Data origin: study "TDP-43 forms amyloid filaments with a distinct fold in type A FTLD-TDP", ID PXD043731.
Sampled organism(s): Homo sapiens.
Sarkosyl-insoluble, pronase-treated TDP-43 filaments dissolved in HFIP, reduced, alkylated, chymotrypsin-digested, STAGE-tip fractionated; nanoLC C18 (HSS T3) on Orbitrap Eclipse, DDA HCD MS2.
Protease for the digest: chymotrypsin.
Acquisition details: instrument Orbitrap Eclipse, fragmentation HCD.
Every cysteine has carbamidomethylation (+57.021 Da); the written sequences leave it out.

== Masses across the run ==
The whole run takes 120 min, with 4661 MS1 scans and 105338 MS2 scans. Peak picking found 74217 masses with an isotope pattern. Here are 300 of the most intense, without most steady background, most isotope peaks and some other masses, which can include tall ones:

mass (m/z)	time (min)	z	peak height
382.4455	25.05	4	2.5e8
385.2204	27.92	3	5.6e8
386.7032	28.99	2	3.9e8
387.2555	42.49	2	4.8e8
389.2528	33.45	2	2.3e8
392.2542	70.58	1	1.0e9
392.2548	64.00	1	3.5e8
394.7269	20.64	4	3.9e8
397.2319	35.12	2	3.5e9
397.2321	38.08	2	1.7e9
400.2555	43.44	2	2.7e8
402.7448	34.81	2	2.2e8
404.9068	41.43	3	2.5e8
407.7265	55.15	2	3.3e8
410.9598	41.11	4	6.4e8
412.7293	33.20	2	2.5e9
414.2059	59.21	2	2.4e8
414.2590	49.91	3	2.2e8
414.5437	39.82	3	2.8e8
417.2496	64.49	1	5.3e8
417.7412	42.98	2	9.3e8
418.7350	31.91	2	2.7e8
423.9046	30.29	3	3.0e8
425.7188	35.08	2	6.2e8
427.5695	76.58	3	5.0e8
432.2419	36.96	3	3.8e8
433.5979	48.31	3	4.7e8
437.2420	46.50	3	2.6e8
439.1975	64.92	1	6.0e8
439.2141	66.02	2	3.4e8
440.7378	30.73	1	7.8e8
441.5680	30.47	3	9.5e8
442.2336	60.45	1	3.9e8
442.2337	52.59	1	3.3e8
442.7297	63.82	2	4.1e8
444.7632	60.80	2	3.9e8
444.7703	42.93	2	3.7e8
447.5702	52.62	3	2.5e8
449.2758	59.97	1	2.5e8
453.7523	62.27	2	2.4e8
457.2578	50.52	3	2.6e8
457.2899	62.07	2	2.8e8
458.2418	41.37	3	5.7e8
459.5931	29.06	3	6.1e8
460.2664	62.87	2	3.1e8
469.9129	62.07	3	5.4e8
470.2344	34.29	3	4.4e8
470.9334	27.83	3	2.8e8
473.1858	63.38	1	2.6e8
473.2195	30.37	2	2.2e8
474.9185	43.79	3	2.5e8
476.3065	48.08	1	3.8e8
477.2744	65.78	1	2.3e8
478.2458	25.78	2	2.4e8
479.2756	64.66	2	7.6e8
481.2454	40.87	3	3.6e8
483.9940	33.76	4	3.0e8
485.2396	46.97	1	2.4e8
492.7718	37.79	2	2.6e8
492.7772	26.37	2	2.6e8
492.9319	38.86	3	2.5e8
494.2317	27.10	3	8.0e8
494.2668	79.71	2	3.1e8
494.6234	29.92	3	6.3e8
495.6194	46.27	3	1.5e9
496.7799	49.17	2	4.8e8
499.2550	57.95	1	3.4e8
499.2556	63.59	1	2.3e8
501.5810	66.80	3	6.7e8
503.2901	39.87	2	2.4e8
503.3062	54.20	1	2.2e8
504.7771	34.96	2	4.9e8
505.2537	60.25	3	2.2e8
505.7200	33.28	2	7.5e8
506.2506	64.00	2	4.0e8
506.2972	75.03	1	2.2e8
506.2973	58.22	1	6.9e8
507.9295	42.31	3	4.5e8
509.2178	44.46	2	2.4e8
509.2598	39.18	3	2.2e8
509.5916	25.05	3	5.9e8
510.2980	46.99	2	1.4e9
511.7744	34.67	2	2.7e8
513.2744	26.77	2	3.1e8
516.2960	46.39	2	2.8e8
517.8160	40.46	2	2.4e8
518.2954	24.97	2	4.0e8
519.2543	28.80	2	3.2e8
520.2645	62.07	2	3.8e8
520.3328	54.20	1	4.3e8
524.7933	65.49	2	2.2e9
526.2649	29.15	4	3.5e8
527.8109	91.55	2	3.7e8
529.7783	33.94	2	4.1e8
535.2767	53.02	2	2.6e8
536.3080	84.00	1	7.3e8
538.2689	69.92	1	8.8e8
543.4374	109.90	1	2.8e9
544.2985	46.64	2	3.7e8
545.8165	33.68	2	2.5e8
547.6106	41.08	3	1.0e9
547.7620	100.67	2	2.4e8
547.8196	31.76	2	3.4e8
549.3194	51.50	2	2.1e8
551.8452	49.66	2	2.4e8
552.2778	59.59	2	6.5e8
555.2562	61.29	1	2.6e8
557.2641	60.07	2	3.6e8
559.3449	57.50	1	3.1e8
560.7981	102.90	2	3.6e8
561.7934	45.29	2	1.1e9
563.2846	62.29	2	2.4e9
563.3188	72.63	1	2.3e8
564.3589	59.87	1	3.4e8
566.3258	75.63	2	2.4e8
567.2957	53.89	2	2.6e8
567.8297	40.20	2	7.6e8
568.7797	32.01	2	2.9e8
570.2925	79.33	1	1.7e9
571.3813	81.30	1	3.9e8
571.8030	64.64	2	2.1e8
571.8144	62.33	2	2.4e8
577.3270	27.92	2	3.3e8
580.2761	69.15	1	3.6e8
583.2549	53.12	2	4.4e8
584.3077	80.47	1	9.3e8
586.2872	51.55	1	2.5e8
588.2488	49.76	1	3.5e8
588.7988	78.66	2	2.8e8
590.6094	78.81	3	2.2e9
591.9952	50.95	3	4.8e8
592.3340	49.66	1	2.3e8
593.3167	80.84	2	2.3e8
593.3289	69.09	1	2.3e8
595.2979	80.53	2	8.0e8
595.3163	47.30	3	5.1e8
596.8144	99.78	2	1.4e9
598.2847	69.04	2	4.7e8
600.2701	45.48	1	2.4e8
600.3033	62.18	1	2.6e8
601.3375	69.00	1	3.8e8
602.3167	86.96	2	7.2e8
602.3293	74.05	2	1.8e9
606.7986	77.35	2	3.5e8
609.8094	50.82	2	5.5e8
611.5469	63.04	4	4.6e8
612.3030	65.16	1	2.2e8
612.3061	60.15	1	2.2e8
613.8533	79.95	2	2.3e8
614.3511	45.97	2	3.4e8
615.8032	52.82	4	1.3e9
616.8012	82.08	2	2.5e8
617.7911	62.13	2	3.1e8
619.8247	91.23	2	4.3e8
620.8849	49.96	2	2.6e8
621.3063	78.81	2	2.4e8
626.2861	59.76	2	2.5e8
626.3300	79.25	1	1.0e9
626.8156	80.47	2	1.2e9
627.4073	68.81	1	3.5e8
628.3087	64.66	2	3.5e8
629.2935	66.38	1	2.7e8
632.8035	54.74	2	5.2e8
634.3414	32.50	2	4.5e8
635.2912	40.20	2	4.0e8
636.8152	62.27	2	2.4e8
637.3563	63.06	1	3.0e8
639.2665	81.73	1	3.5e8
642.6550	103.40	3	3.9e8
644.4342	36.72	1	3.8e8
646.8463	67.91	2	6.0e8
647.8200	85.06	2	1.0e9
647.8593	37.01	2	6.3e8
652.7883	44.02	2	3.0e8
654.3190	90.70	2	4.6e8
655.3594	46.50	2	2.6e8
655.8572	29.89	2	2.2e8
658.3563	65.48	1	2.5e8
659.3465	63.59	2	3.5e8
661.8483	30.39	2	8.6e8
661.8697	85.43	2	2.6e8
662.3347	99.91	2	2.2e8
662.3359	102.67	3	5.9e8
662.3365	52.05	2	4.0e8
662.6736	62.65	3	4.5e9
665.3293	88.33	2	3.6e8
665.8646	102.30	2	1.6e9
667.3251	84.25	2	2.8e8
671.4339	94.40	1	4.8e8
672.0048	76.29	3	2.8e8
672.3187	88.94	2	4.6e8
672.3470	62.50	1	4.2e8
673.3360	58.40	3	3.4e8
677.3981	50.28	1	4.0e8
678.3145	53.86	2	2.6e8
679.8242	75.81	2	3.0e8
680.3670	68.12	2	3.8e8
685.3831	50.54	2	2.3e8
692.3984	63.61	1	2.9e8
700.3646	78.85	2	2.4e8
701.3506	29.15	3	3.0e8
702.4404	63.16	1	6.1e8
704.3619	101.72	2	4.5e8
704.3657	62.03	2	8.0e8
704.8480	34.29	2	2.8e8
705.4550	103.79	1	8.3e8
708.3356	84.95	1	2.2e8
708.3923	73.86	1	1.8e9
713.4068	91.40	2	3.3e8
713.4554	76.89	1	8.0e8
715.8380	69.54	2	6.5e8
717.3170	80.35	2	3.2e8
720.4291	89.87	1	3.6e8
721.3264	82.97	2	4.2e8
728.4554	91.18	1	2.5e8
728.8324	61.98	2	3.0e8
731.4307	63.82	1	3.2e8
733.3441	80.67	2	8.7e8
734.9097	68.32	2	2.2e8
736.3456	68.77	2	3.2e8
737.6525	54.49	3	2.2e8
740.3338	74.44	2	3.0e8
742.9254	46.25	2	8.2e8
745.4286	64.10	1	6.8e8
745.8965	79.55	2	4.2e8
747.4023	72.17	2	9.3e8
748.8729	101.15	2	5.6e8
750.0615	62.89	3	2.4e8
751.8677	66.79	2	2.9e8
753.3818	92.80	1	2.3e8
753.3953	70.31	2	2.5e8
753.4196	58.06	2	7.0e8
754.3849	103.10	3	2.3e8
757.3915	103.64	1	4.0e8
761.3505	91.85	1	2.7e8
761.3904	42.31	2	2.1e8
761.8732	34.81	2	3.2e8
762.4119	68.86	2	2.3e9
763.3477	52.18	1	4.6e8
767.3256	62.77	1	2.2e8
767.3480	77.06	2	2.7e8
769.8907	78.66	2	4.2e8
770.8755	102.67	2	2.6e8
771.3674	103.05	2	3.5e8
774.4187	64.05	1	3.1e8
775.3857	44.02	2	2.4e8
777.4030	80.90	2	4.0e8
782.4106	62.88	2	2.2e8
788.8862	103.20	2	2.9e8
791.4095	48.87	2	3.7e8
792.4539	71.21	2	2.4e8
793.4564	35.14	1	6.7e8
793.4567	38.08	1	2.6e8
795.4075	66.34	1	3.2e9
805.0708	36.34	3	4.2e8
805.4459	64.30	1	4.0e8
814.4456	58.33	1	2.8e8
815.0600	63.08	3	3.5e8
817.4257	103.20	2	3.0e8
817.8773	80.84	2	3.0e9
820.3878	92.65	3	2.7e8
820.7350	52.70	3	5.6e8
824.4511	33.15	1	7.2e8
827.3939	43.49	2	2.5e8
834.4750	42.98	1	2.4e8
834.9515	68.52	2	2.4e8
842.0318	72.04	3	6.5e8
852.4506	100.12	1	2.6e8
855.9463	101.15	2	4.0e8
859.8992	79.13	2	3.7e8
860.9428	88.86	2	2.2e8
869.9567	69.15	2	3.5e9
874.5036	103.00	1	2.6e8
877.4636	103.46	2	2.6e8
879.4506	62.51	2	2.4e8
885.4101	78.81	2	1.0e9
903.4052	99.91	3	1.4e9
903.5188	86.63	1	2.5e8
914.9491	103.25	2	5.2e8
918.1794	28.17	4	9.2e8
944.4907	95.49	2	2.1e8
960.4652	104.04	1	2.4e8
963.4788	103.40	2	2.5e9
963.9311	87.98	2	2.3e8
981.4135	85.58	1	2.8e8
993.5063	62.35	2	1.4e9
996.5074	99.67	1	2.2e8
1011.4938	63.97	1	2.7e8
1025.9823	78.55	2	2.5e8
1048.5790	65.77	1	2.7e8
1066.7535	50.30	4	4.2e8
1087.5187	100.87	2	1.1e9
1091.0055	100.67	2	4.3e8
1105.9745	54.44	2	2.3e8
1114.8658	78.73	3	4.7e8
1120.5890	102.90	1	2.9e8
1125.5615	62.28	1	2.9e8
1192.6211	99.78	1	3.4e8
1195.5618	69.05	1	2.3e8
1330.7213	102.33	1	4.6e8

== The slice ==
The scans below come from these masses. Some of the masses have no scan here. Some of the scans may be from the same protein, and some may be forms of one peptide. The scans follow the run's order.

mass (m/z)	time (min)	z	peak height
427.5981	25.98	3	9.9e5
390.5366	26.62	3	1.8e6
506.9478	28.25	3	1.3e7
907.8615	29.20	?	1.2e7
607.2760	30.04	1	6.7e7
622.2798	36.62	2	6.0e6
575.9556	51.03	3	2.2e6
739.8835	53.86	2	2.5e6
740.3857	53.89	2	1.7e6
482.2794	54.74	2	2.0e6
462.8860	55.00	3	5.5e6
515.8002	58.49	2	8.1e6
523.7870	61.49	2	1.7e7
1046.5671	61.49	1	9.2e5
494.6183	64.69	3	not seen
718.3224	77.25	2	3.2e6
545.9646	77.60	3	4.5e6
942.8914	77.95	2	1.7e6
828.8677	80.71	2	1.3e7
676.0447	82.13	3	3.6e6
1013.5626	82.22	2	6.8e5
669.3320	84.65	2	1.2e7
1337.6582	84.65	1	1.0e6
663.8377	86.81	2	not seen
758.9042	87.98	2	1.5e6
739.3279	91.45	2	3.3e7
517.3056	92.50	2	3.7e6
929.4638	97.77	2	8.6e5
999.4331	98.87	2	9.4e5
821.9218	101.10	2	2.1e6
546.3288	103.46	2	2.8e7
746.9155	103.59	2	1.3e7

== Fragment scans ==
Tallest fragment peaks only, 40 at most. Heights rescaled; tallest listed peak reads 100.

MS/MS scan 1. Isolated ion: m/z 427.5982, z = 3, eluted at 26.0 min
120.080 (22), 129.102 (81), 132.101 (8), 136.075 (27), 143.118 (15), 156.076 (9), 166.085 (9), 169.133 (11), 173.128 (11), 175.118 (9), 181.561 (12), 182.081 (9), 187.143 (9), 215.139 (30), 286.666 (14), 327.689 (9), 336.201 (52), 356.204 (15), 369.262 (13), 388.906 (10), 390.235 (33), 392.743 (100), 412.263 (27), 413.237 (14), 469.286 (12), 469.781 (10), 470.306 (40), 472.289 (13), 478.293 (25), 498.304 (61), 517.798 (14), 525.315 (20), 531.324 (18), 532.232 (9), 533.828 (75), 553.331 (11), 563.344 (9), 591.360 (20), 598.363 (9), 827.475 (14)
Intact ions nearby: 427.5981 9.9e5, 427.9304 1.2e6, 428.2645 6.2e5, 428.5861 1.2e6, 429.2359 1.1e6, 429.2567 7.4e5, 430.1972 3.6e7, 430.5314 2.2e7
Fragment ions:
- 533.83: b9^2
- 215.14: y2
- 525.32: b9-NH3^2
- 356.20: b3
- 413.24: b7^2
- 469.29: b4
- 469.78: b8^2
Likeliest peptide: RQAIAERIKPV
Estimated confidence: 0.99

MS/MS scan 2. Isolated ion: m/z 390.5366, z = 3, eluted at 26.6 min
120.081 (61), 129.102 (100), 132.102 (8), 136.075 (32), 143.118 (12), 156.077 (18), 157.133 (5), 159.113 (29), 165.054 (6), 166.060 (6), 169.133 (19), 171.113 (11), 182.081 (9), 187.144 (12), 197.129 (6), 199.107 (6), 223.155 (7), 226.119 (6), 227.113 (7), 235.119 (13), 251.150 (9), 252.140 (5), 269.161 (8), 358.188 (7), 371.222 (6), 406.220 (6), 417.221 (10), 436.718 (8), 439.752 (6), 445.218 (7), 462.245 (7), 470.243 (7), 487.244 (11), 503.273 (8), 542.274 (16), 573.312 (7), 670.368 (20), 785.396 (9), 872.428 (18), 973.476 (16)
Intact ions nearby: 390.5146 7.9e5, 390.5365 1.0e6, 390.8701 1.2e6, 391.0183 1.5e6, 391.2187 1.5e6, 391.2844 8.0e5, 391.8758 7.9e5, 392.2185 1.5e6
Fragment ions:
- 120.08: imm(F)
- 136.08: imm(Y)
- 670.37: y5
- 169.13: a2
- 872.43: y7
- 542.27: y4
- 973.48: y8
- 171.11: int(PT-CO)
- 487.24: y8^2
- 182.08: y1
- 785.40: y6
- 436.72: y7^2
- 197.13: b2
- 199.11: int(PT)
Likeliest peptide: VPTSDKGRFY
Estimated confidence: 0.99

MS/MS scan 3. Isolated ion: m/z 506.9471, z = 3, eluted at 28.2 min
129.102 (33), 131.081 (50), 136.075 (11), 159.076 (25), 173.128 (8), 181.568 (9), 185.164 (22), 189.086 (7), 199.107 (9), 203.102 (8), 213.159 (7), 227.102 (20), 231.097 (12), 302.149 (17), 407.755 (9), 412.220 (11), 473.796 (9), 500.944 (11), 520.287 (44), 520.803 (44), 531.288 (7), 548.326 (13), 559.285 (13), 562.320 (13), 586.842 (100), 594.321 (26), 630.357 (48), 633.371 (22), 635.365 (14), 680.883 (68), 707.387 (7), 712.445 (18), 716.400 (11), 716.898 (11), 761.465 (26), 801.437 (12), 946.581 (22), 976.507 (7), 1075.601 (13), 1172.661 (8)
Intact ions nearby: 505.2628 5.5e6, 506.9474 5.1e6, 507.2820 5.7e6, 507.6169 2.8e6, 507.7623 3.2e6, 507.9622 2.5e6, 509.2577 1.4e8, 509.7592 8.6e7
Fragment ions:
- 586.84: y10^2
- 680.88: y12^2
- 131.08: a2
- 630.36: y11^2
- 520.29: y4
- 761.47: y6
- 159.08: b2
- 946.58: y8
- 633.37: y5
- 227.10: int(PE)
- 716.90: y13^2 M+1
- 716.40: y13^2
- 412.22: int(PEGK)
- 500.94: parent-H2O^3
- 199.11: int(PE-CO)
- 473.80: y8^2
- 189.09: int(TS)
Likeliest peptide: SATSPEGKKLPRTF
Estimated confidence: 0.99

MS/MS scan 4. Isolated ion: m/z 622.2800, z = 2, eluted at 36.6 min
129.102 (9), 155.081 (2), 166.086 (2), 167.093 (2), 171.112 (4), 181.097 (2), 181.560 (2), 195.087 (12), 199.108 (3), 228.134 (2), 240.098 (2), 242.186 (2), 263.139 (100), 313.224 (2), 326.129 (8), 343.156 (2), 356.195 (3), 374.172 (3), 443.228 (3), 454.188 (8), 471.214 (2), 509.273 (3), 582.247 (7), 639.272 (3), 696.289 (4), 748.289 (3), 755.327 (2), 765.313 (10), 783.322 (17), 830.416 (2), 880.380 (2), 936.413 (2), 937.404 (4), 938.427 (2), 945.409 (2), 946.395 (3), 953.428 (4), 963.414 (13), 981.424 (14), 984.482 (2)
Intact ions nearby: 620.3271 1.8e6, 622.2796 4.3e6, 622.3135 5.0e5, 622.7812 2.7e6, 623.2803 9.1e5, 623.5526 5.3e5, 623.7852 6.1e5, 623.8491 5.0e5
Fragment ions:
- 263.14: y2
- 783.32: b8
- 981.42: b10
- 963.41: b10-H2O
- 195.09: b2
- 765.31: b8-H2O
- 454.19: b4
- 326.13: b3
- 582.25: b5
- 696.29: b7
- 953.43: a10
- 171.11: int(PT-CO)
- 639.27: b6
- 443.23: y4-H2O
- 199.11: int(PT)
- 755.33: a8
- 167.09: a2
- 880.38: b9
- 181.10: int(PT-H2O)
- 166.09: y1
Likeliest peptide: GHMQQGGSPTPF
Estimated confidence: 0.99

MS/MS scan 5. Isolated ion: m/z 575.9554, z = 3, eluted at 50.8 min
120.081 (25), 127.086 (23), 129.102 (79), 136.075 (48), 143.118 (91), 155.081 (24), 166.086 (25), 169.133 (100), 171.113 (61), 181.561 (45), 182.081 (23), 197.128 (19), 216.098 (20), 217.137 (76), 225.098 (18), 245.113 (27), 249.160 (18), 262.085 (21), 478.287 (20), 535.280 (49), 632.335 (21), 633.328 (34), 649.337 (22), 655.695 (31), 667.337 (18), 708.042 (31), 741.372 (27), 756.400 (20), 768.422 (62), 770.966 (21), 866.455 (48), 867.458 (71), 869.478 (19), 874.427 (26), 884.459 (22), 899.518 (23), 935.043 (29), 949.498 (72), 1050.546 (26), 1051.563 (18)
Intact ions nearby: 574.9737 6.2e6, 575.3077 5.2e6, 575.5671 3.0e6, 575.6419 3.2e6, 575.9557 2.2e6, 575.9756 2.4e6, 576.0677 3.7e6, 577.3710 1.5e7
Fragment ions:
- 217.14: a2
- 949.50: y8
- 136.08: imm(Y)
- 741.37: y13^2
- 1050.55: y9
- 874.43: b8
- 182.08: y1
- 667.34: y5
Likeliest peptide: IMGPNYTPGKKEDLY
Estimated confidence: 0.90

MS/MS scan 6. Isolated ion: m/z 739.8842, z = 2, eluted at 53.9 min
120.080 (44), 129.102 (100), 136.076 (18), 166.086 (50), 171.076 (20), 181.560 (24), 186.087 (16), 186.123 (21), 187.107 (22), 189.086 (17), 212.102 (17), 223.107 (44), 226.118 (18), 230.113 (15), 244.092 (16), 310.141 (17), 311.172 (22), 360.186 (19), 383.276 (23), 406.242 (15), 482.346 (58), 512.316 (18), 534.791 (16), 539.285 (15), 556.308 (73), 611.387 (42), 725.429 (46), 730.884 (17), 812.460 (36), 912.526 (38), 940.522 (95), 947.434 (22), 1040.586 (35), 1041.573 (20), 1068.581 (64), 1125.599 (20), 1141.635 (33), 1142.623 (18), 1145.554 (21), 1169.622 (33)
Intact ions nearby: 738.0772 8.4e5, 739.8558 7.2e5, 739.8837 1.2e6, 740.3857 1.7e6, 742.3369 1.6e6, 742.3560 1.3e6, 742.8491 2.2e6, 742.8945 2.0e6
Fragment ions:
- 940.52: b8
- 1068.58: b9
- 482.35: b4
- 166.09: y1
- 725.43: b6
- 120.08: imm(F)
- 223.11: y2
- 611.39: b5
- 912.53: a8
- 812.46: b7
- 1040.59: a9
- 1169.62: b10
- 1141.64: a10
- 383.28: b3
- 171.08: int(TS-H2O)
- 730.88: parent-H2O^2
- 189.09: int(TS)
- 310.14: y3
- 212.10: int(QT-H2O)
- 244.09: int(EN)
- 534.79: b9^2
- 230.11: int(QT)
Likeliest peptide: RLLVENSQQTSGF
Estimated confidence: 0.99

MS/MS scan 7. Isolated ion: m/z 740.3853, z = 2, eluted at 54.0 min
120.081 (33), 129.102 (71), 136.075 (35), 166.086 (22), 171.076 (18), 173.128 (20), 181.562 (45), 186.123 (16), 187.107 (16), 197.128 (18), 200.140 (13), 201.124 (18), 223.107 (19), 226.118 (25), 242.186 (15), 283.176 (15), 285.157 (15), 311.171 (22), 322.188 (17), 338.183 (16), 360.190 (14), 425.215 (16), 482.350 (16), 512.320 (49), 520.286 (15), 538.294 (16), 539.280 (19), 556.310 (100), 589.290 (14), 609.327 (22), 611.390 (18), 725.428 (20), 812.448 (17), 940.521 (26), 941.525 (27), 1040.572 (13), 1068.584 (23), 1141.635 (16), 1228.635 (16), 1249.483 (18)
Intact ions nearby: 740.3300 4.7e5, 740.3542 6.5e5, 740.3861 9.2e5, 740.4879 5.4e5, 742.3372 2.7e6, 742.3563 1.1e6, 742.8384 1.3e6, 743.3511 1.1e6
Fragment ions:
- 120.08: imm(F)
- 941.53: b8 M+1
- 940.52: b8
- 1068.58: b9
- 166.09: y1
- 725.43: b6
- 223.11: y2
- 611.39: b5
- 812.45: b7
- 482.35: b4
Likeliest peptide: RLLVENSQQTSGF at M+1
Estimated confidence: 0.99

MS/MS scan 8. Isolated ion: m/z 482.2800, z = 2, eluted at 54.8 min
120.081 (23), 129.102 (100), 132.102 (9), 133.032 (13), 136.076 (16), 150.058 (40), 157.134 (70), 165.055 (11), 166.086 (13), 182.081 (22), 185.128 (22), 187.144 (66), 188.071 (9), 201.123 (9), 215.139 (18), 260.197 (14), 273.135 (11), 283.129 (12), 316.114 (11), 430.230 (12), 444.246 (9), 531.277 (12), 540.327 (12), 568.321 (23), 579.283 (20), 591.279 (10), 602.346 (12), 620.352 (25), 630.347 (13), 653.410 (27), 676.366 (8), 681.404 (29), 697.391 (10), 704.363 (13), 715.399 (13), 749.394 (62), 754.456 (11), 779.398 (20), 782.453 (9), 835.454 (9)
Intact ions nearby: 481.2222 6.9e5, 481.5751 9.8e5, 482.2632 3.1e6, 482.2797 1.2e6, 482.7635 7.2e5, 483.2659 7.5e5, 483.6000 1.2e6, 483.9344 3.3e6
Fragment ions:
- 120.08: imm(F)
- 260.20: y2
- 704.36: b6
- 591.28: b5
- 835.45: y7
- 132.10: y1
- 676.37: a6
Likeliest peptide: KFDEALKL
Estimated confidence: 0.75
Alternatives: KSSSSNLKI (0.10)

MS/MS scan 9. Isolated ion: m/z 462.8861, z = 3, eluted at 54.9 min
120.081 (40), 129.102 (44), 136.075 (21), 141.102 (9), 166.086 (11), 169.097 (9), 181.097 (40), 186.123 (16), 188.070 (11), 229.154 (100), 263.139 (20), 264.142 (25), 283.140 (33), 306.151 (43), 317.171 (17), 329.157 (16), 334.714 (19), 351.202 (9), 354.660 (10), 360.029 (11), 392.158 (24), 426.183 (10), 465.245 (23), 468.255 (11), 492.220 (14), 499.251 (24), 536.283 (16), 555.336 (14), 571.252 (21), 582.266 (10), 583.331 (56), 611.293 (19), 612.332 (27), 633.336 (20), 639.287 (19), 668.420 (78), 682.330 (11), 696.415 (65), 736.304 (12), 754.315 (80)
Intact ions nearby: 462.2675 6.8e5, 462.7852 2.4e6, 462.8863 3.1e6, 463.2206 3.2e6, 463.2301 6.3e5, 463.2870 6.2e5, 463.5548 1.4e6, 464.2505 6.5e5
Fragment ions:
- 754.32: b6
- 120.08: imm(F)
- 283.14: int(PAN)
- 465.25: y4
- 136.08: imm(Y)
- 633.34: y6
- 639.29: b5
- 611.29: a5
- 317.17: y6^2
- 536.28: y5
- 329.16: b3
- 492.22: b4
- 736.30: b6-H2O
- 166.09: y1
- 468.26: int(PANGK)
- 582.27: int(DRYF)
- 426.18: b7^2
- 351.20: y3
Likeliest peptide: GDRYFDPANGKF
Estimated confidence: 0.99

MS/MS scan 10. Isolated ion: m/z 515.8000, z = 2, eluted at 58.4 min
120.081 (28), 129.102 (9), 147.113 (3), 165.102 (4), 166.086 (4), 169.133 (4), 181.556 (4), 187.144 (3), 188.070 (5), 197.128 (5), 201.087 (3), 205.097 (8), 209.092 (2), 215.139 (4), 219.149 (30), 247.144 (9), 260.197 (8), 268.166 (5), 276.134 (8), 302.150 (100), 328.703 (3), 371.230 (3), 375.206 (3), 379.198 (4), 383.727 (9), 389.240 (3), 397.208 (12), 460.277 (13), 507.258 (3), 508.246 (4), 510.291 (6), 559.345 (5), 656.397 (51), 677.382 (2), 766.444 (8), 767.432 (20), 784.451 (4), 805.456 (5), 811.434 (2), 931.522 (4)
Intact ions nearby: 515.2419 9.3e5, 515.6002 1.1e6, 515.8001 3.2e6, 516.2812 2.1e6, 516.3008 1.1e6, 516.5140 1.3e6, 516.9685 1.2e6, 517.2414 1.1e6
Fragment ions:
- 656.40: y6
- 219.15: a2
- 120.08: imm(F)
- 767.43: y7-NH3
- 460.28: y4
- 397.21: int(PVAE)
- 247.14: b2
- 129.10: y1-H2O
- 383.73: y7-H2O^2
- 276.13: int(FQ)
- 260.20: y2
- 766.44: y7-H2O
- 510.29: int(PVAEL)
- 197.13: int(PV)
- 559.35: y5
- 268.17: int(PVA)
- 784.45: y7
- 931.52: y8
- 169.13: int(PV-CO)
- 371.23: y3-H2O
- 389.24: y3
- 147.11: y1
- 375.21: b3
- 201.09: int(AE)
- 328.70: y6^2
Likeliest peptide: VFQPVAELK
Estimated confidence: 0.99

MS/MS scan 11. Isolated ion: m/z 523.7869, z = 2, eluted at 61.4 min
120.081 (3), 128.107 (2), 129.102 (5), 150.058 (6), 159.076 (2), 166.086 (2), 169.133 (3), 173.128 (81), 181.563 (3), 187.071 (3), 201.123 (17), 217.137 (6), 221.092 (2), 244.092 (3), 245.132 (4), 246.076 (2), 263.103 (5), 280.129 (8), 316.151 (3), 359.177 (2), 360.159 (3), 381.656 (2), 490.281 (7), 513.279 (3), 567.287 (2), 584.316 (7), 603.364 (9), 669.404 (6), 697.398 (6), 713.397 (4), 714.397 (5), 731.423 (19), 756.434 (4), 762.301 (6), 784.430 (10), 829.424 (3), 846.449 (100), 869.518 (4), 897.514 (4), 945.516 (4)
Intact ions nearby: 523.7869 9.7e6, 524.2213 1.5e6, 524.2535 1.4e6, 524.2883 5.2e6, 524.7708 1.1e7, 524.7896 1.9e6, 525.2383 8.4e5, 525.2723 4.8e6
Fragment ions:
- 846.45: y7
- 173.13: a2
- 731.42: y6
- 201.12: b2
- 784.43: b7
- 603.36: y5
- 490.28: y4
- 150.06: y1
- 714.40: y6-NH3
- 713.40: b6
- 897.51: b8
- 945.52: y8
- 245.13: y2-H2O
- 869.52: a8
- 756.43: a7
- 244.09: int(DQ)
- 513.28: int(DQIR)
- 829.42: y7-NH3
- 316.15: b3
Likeliest peptide: TVDQIRAIM
Estimated confidence: 0.99

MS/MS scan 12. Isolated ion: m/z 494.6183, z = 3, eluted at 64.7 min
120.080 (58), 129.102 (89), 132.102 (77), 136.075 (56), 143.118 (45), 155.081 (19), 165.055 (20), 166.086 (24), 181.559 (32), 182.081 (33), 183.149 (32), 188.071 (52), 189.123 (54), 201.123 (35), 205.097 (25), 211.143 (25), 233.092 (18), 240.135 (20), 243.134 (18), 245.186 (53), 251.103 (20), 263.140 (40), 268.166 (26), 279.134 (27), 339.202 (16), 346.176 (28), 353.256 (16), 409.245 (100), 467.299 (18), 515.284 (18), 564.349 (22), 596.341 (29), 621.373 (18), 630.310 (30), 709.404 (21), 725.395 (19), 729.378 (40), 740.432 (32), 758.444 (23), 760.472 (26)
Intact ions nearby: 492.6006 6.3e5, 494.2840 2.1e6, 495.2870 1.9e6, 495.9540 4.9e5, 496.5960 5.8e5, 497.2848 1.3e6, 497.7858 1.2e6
Fragment ions:
- 132.10: y1
- 189.12: y2
- 729.38: b7
- 630.31: b6
- 515.28: b5
Likeliest peptide: GTEKVDVPKAPGLGL at M+1
Estimated confidence: 0.90

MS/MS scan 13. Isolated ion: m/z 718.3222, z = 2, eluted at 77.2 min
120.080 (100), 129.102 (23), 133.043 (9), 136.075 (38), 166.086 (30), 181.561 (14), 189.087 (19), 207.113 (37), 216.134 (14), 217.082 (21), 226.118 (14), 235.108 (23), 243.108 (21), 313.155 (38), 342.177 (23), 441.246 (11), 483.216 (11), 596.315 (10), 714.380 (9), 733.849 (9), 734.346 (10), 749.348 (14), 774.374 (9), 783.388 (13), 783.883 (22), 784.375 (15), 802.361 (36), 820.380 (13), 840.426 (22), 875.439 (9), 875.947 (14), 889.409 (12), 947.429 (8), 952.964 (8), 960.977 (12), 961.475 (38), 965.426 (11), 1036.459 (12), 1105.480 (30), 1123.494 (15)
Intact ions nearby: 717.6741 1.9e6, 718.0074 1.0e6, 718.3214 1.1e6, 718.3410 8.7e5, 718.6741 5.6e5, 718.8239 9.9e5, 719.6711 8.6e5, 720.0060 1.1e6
Fragment ions:
- 120.08: imm(F)
- 313.16: y2
- 136.08: imm(Y)
- 207.11: int(YA-CO)
- 802.36: b8
- 166.09: y1
- 1105.48: b11-H2O
- 235.11: int(YA)
- 217.08: b2
- 189.09: a2
- 1123.49: b11
- 216.13: int(SK)
- 1036.46: b10
- 965.43: b9
- 483.22: b9^2
Likeliest peptide: SESKSGPEYASFF
Estimated confidence: 0.99

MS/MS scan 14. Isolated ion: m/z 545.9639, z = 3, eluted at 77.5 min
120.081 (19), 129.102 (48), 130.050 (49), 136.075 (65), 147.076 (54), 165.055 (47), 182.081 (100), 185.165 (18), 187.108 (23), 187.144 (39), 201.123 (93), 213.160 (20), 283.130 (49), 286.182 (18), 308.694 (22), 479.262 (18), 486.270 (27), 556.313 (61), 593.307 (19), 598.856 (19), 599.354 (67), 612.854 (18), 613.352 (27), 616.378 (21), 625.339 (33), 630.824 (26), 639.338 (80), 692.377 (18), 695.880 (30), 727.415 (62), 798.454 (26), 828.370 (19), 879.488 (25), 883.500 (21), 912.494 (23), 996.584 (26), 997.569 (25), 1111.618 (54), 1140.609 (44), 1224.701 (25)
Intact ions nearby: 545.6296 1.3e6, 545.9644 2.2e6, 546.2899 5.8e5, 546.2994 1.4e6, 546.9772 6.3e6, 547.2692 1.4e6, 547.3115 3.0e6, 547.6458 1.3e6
Fragment ions:
- 639.34: b11^2
- 599.35: b5
- 727.42: b6
- 147.08: y1
- 130.05: y1-NH3
- 1140.61: b10
- 187.14: a2
- 625.34: y5
- 695.88: b12^2
- 486.27: b4
- 798.45: b7
- 630.82: b11-NH3^2
- 912.49: b8
- 479.26: y4-NH3
Likeliest peptide: TIRDLQANVEHLVQ
Estimated confidence: 0.99

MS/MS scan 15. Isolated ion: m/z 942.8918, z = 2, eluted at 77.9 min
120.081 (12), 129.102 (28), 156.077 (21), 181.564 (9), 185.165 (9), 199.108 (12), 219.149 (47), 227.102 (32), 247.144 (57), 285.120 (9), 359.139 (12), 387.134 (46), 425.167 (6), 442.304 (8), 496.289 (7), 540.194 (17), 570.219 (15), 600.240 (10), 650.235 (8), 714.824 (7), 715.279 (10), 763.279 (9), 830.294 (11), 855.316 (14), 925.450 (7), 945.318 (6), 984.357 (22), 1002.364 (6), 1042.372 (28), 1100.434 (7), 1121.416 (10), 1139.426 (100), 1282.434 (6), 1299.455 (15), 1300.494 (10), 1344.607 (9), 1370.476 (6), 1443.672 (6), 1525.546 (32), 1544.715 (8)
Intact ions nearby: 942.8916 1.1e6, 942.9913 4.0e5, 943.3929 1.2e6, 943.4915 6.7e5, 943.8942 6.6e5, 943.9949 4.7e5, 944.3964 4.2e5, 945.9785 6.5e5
Fragment ions:
- 1139.43: y9
- 247.14: b2
- 219.15: a2
- 387.13: int(PEC)
- 227.10: int(PE)
- 1525.55: y12
- 1042.37: y8
- 156.08: y1
- 540.19: int(PPDDD)
- 1299.46: y10
- 570.22: y9^2
- 120.08: imm(F)
- 199.11: int(PE-CO)
- 830.29: y6
- 600.24: y4
- 1121.42: y9-H2O
- 285.12: y2
- 763.28: y12^2
- 650.24: y10^2
- 945.32: y7
- 425.17: int(PPDD)
Likeliest peptide: VFIPECPPDDDWEEH
Estimated confidence: 0.99

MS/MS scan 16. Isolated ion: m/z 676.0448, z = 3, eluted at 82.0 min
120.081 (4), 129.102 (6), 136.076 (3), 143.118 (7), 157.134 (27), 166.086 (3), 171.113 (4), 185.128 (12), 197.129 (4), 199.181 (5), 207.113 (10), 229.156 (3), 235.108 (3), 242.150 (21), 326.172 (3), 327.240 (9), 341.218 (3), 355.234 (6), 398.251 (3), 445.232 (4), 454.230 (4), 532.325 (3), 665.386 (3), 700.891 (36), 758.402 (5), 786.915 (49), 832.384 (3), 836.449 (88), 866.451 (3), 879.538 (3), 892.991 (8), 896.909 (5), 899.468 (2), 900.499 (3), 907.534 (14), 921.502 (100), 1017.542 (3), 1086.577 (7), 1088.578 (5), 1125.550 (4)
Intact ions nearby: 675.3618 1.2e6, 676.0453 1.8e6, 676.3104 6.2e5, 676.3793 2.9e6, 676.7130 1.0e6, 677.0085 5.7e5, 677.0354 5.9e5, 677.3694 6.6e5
Fragment ions:
- 921.50: y18^2
- 836.45: y16^2
- 786.92: y15^2
- 700.89: y13^2
- 157.13: a2
- 242.15: b3
- 185.13: b2
- 327.24: a4
- 892.99: y17^2
- 143.12: int(IG-CO)
- 355.23: b4
- 758.40: y14^2
- 171.11: int(IG)
- 120.08: imm(F)
- 1017.54: y9
- 532.33: y4
- 166.09: y1
Likeliest peptide: AIGIVGDAGVRGTAQQPRLF
Estimated confidence: 0.99

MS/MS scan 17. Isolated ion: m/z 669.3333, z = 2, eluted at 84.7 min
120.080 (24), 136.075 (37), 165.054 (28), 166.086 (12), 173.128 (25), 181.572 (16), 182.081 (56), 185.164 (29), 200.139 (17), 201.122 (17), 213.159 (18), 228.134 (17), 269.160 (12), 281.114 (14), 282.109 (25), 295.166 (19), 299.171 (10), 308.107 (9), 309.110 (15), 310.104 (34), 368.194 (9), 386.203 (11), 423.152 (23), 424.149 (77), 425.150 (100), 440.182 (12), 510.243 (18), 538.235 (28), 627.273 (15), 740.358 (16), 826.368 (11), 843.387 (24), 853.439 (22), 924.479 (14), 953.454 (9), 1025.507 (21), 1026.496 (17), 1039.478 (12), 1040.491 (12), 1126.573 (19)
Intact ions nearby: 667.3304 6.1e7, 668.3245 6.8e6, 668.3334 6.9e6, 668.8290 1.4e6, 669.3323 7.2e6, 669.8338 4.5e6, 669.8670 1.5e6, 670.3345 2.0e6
Fragment ions:
- 182.08: y1
- 136.08: imm(Y)
- 843.39: b8
- 295.17: y2
- 1039.48: y9
- 386.20: b4
- 826.37: b8-NH3
- 299.17: b3
- 368.19: b4-H2O
Likeliest peptide: IANSLNDDISLY
Estimated confidence: 0.90

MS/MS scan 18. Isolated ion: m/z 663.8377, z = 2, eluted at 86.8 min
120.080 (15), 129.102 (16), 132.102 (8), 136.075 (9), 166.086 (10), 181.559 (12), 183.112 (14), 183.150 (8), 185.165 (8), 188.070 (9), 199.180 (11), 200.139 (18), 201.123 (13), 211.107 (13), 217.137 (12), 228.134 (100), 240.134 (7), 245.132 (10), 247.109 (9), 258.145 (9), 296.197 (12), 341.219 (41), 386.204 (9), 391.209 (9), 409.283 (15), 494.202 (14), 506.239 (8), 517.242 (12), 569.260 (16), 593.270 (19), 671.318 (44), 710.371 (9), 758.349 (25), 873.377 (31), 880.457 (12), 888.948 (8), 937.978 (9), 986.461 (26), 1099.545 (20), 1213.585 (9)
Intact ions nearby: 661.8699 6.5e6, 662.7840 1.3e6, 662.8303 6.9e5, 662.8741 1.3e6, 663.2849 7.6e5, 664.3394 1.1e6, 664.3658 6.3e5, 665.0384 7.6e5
Fragment ions:
- 228.13: b2
- 671.32: y6
- 341.22: b3
- 873.38: y8
- 986.46: y9
- 758.35: y7
- 1099.55: y10
- 200.14: a2
- 120.08: imm(F)
- 211.11: b2-NH3
- 517.24: y4
- 166.09: y1
- 1213.59: y11
- 391.21: int(PGHV)
- 506.24: int(PGHVD)
Likeliest peptide: INLIDSPGHVDF
Estimated confidence: 0.99

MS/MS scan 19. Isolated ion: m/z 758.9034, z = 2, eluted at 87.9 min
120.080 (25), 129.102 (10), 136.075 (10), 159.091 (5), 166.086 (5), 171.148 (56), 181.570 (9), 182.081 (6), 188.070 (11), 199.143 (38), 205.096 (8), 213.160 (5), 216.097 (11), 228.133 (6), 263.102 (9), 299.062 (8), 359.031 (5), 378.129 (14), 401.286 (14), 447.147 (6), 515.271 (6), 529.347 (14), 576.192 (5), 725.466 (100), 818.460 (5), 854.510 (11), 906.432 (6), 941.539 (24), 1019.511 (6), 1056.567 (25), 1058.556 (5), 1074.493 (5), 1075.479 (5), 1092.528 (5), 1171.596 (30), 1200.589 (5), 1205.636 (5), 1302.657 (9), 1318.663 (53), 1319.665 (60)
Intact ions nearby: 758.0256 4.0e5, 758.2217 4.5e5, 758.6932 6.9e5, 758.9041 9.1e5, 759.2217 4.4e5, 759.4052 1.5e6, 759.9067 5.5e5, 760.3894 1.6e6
Fragment ions:
- 725.47: y6
- 1319.67: y11 M+1
- 171.15: a2
- 1318.66: y11
- 199.14: b2
- 1171.60: y10
- 120.08: imm(F)
- 1056.57: y9
- 941.54: y8
- 529.35: y4
- 378.13: int(FDD)
- 401.29: y3
- 854.51: y7
- 263.10: int(FD)
- 228.13: int(VQ)
Likeliest peptide: VVFDDSEPVQRIL
Estimated confidence: 0.99

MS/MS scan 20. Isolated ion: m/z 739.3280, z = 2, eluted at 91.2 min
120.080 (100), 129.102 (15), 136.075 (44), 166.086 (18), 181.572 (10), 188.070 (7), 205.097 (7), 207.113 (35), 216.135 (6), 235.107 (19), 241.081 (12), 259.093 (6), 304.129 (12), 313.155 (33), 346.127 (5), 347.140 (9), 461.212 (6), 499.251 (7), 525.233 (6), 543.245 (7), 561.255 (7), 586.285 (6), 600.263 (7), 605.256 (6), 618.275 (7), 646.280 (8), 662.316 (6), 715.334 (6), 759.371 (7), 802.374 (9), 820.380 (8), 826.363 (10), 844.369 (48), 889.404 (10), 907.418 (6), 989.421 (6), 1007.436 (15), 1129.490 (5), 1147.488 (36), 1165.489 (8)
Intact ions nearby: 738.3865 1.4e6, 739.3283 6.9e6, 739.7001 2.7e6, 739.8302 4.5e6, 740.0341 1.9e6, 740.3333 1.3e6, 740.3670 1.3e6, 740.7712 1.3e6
Against scan 13, this peptide measures about 42.01 Da heavier. Shared peaks include scan 13's y1 and y2. Shifted by that mass: that scan's b2 to 259.09, b8 to 844.37, b9 to 1007.44, b11 to 1165.49.
Fragment ions:
- 120.08: imm(F)
- 844.37: b8
- 136.08: imm(Y)
- 1147.49: b11-H2O
- 207.11: int(YA-CO)
- 313.16: y2
- 235.11: int(YA)
- 166.09: y1
- 1007.44: b9
- 241.08: b2-H2O
- 826.36: b8-H2O
- 1165.49: b11
- 543.25: b5-H2O
- 561.26: b5
- 618.28: b6
- 600.26: b6-H2O
- 715.33: b7
- 259.09: b2
- 216.14: int(SK)
- 989.42: b9-H2O
- 346.13: b3
Likeliest peptide: (+42.01)-SESKSGPEYASFF
Estimated confidence: 0.99

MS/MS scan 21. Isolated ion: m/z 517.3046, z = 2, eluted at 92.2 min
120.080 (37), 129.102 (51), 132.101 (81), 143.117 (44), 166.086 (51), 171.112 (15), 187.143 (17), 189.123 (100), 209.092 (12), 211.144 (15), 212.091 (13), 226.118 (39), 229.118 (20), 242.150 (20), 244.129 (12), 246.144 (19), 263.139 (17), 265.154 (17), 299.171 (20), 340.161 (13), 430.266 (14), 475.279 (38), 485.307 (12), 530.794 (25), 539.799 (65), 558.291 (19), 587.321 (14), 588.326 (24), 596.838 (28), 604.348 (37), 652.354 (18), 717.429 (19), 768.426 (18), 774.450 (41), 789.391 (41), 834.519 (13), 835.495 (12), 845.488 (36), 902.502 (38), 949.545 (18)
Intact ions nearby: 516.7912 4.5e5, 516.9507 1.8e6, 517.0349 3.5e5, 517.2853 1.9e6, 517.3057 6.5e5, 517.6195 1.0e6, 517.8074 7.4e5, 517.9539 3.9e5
Fragment ions:
- 189.12: y2
- 132.10: y1
- 774.45: b7
- 902.50: b9
- 604.35: b5
- 120.08: imm(F)
- 845.49: b8
- 242.15: y3-H2O
- 299.17: y4-H2O
- 717.43: b6
- 171.11: y2-H2O
- 430.27: y5
- 587.32: b5-NH3
Likeliest peptide: KSFLQLGAGL
Estimated confidence: 0.99

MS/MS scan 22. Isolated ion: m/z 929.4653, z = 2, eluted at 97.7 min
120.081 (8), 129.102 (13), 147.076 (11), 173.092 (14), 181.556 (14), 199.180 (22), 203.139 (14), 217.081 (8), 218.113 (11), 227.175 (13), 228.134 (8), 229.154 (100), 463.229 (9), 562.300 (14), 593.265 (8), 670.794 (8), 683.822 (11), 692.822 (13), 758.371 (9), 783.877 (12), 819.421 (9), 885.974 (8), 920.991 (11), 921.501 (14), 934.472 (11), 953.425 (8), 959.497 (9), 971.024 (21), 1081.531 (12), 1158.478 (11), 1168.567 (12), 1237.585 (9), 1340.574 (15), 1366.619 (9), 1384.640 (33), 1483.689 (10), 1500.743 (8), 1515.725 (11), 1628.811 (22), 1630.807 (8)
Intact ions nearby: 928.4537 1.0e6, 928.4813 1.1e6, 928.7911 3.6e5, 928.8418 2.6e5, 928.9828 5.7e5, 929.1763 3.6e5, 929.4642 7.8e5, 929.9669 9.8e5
Fragment ions:
- 1384.64: b13
- 199.18: a2
- 203.14: y2
- 692.82: b13^2
- 227.18: b2
- 783.88: b15-H2O^2
- 1081.53: b10
- 1168.57: b11
- 934.47: b9
- 683.82: b13-H2O^2
- 1483.69: b14
- 1237.59: b12-H2O
- 1366.62: b13-H2O
- 120.08: imm(F)
Likeliest peptide: LIDSPGHVDFSSEVTAAL
Estimated confidence: 0.90

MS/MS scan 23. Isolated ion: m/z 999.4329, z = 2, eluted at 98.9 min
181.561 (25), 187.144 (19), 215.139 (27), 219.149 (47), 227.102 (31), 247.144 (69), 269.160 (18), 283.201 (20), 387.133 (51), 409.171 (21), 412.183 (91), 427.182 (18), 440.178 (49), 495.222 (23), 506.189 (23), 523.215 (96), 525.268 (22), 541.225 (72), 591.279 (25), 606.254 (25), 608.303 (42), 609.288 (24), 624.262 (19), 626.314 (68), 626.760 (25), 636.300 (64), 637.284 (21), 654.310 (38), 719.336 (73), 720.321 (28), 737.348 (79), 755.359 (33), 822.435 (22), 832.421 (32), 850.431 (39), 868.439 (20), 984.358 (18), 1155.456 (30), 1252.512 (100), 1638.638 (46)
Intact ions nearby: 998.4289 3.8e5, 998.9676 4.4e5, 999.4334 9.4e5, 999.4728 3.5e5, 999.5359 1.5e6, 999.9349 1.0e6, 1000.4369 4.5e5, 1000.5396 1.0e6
Compared with scan 15, the neutral mass is about 113.08 Da heavier. Recurring here: that scan's b2. Shifted by that mass, divided by the ion's charge: that scan's y1 to 269.16 (y2 here), y8 to 1155.46 (y9 here), y9 to 1252.51 (y10 here), y9^2 to 626.76 (y10^2 here), y12 to 1638.64 (y13 here).
Fragment ions:
- 1252.51: y10
- 247.14: b2
- 387.13: int(PEC)
- 219.15: a2
- 1638.64: y13
- 1155.46: y9
- 626.76: y10^2
- 269.16: y2
Likeliest peptide: VFIPECPPDDDWEEHL
Estimated confidence: 0.90

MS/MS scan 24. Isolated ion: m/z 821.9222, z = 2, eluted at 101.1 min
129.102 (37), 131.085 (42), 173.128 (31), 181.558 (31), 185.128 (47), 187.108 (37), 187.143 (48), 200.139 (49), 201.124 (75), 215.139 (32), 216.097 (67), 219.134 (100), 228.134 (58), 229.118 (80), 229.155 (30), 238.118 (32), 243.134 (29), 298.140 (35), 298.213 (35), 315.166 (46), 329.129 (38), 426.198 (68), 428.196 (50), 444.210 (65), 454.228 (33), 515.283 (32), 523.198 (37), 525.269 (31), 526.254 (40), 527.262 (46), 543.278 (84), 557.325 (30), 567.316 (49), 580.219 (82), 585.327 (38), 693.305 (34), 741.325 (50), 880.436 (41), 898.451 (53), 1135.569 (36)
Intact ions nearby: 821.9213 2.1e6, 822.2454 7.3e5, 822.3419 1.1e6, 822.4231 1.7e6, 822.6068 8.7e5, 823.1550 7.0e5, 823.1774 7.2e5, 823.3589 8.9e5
Fragment ions:
- 219.13: y2
- 201.12: y2-H2O
- 898.45: b9
- 428.20: int(PACV)
- 567.32: b6-H2O
- 185.13: b2
- 527.26: int(PACVV)
- 880.44: b9-H2O
- 585.33: b6
- 329.13: int(PAC)
- 298.21: b3
Likeliest peptide: ALLEGTPDTPACVVSL
Estimated confidence: 0.90

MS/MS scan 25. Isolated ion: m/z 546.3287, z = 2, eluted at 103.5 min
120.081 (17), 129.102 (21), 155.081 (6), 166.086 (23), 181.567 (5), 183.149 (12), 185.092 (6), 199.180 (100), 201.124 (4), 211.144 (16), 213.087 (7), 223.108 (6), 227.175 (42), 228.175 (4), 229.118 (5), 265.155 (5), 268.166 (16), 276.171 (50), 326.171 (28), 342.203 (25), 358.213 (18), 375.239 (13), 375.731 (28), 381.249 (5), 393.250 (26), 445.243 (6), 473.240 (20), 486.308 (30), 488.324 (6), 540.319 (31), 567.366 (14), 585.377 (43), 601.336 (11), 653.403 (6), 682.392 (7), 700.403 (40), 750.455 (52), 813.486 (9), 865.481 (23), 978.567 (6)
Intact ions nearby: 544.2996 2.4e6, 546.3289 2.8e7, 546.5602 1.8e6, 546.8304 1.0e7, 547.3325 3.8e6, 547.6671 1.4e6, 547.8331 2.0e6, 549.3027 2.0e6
Fragment ions:
- 199.18: a2
- 750.46: y6
- 276.17: int(FK)
- 585.38: int(PIFKV)
- 227.18: b2
- 540.32: y4
- 486.31: int(PIFK)
- 375.73: y6^2
- 326.17: int(LDP)
- 393.25: y3
- 342.20: b3
- 865.48: y7
- 166.09: y1
- 473.24: int(DPIF)
- 358.21: int(PIF)
- 120.08: imm(F)
- 211.14: int(PI)
- 375.24: y3-H2O
- 183.15: int(PI-CO)
- 213.09: int(DP)
- 978.57: y8
- 488.32: int(IFKV)
- 185.09: int(DP-CO)
- 653.40: y5
- 229.12: int(LD)
- 265.16: y2
- 201.12: int(LD-CO)
Likeliest peptide: ILDPIFKVF
Estimated confidence: 0.99

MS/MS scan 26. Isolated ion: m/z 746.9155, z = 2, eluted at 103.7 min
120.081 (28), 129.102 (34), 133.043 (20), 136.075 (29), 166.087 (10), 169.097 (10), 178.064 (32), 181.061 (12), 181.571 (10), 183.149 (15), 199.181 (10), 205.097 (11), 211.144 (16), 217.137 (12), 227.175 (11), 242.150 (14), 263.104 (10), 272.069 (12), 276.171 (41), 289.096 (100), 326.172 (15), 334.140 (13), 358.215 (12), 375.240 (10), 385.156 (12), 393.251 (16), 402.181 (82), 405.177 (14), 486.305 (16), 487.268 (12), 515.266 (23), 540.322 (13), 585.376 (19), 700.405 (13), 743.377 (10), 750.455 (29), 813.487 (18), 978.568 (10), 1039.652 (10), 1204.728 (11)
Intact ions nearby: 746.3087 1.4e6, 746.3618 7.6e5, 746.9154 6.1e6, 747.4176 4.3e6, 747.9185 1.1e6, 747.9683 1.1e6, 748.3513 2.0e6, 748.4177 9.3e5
Against scan 25, this peptide measures about 401.17 Da heavier. The peaks in common include scan 25's y1, y3, y4, y6 and y8. Moved by the same mass: scan 25's b3 to 743.38 (b6 here).
Fragment ions:
- 289.10: b2
- 402.18: b3
- 276.17: int(FK)
- 750.46: y6
- 120.08: imm(F)
- 515.27: b4
- 133.04: a1
- 585.38: int(PIFKV)
- 486.31: int(PIFK)
- 211.14: int(PI)
- 393.25: y3
- 326.17: int(LDP)
- 183.15: int(PI-CO)
- 242.15: int(QL)
- 540.32: y4
- 358.22: int(PIF)
- 487.27: a4
- 385.16: b3-NH3
- 272.07: b2-NH3
- 1204.73: y10
- 227.18: int(LI)
- 199.18: int(LI-CO)
- 978.57: y8
- 166.09: y1
- 375.24: y3-H2O
- 743.38: b6
Likeliest peptide: CQLILDPIFKVF
Estimated confidence: 0.99

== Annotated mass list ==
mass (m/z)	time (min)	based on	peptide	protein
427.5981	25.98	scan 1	RQAIAERIKPV	EEF2
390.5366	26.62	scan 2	VPTSDKGRFY	EEF2
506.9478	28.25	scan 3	SATSPEGKKLPRTF	EEF2
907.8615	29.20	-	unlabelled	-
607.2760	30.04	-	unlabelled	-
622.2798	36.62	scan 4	GHMQQGGSPTPF	PFKM
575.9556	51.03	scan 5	IMGPNYTPGKKEDLY	EEF2
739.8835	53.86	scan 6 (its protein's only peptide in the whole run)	RLLVENSQQTSGF	FOCAD (rests on one peptide)
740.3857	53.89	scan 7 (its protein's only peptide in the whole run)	RLLVENSQQTSGF at M+1	FOCAD (rests on one peptide)
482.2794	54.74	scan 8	KFDEALKL (uncertain)	PFKM, if the peptide is right
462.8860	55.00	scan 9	GDRYFDPANGKF	EEF2
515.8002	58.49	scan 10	VFQPVAELK	PFKM
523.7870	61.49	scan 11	TVDQIRAIM	EEF2
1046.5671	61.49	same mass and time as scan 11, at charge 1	TVDQIRAIM	EEF2
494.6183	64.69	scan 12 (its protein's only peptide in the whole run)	GTEKVDVPKAPGLGL at M+1	PUS1 (rests on one peptide)
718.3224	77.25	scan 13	SESKSGPEYASFF	ATP6V0C
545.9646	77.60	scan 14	TIRDLQANVEHLVQ	PFKM
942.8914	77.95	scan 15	VFIPECPPDDDWEEH	PFKM
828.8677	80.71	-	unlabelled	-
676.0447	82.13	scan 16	AIGIVGDAGVRGTAQQPRLF	ATP6V0C
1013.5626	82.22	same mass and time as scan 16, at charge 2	AIGIVGDAGVRGTAQQPRLF	ATP6V0C
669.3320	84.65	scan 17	IANSLNDDISLY	ATP6V0C
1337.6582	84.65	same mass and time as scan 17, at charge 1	IANSLNDDISLY	ATP6V0C
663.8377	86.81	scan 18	INLIDSPGHVDF	EEF2 (or a close relative)
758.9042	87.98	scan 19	VVFDDSEPVQRIL	G3BP2
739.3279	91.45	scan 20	(+42.01)-SESKSGPEYASFF	ATP6V0C
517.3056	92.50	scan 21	KSFLQLGAGL	ATP6V0C
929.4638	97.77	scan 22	LIDSPGHVDFSSEVTAAL	EEF2
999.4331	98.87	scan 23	VFIPECPPDDDWEEHL	PFKM
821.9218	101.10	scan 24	ALLEGTPDTPACVVSL	PFKM
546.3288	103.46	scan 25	ILDPIFKVF	EEF2
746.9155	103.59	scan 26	CQLILDPIFKVF	EEF2

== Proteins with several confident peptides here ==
- Scans 1, 2, 3, 5, 9, 11, 18, 22, 25 and 26: 10 peptides of Elongation factor 2 (EEF2, P13639). These scans cover residues 5-13, 100-119, 144-154, 262-273, 276-301, 402-411 and 429-443 of its 858 residues. 1 of the peptides could also come from a close relative.
- Scans 4, 10, 14, 15, 23 and 24: 6 peptides of ATP-dependent 6-phosphofructokinase, muscle type (PFKM, P08237). These scans cover residues 228-243, 323-338, 601-614, 660-671 and 719-727 of its 780 residues. Scan 8 may belong here too.
- Scans 13, 16, 17, 20 and 21: 4 peptides of V-type proton ATPase 16 kDa proteolipid subunit c (ATP6V0C, P27449). These scans cover residues 2-14, 76-97 and 109-128 of its 155 residues.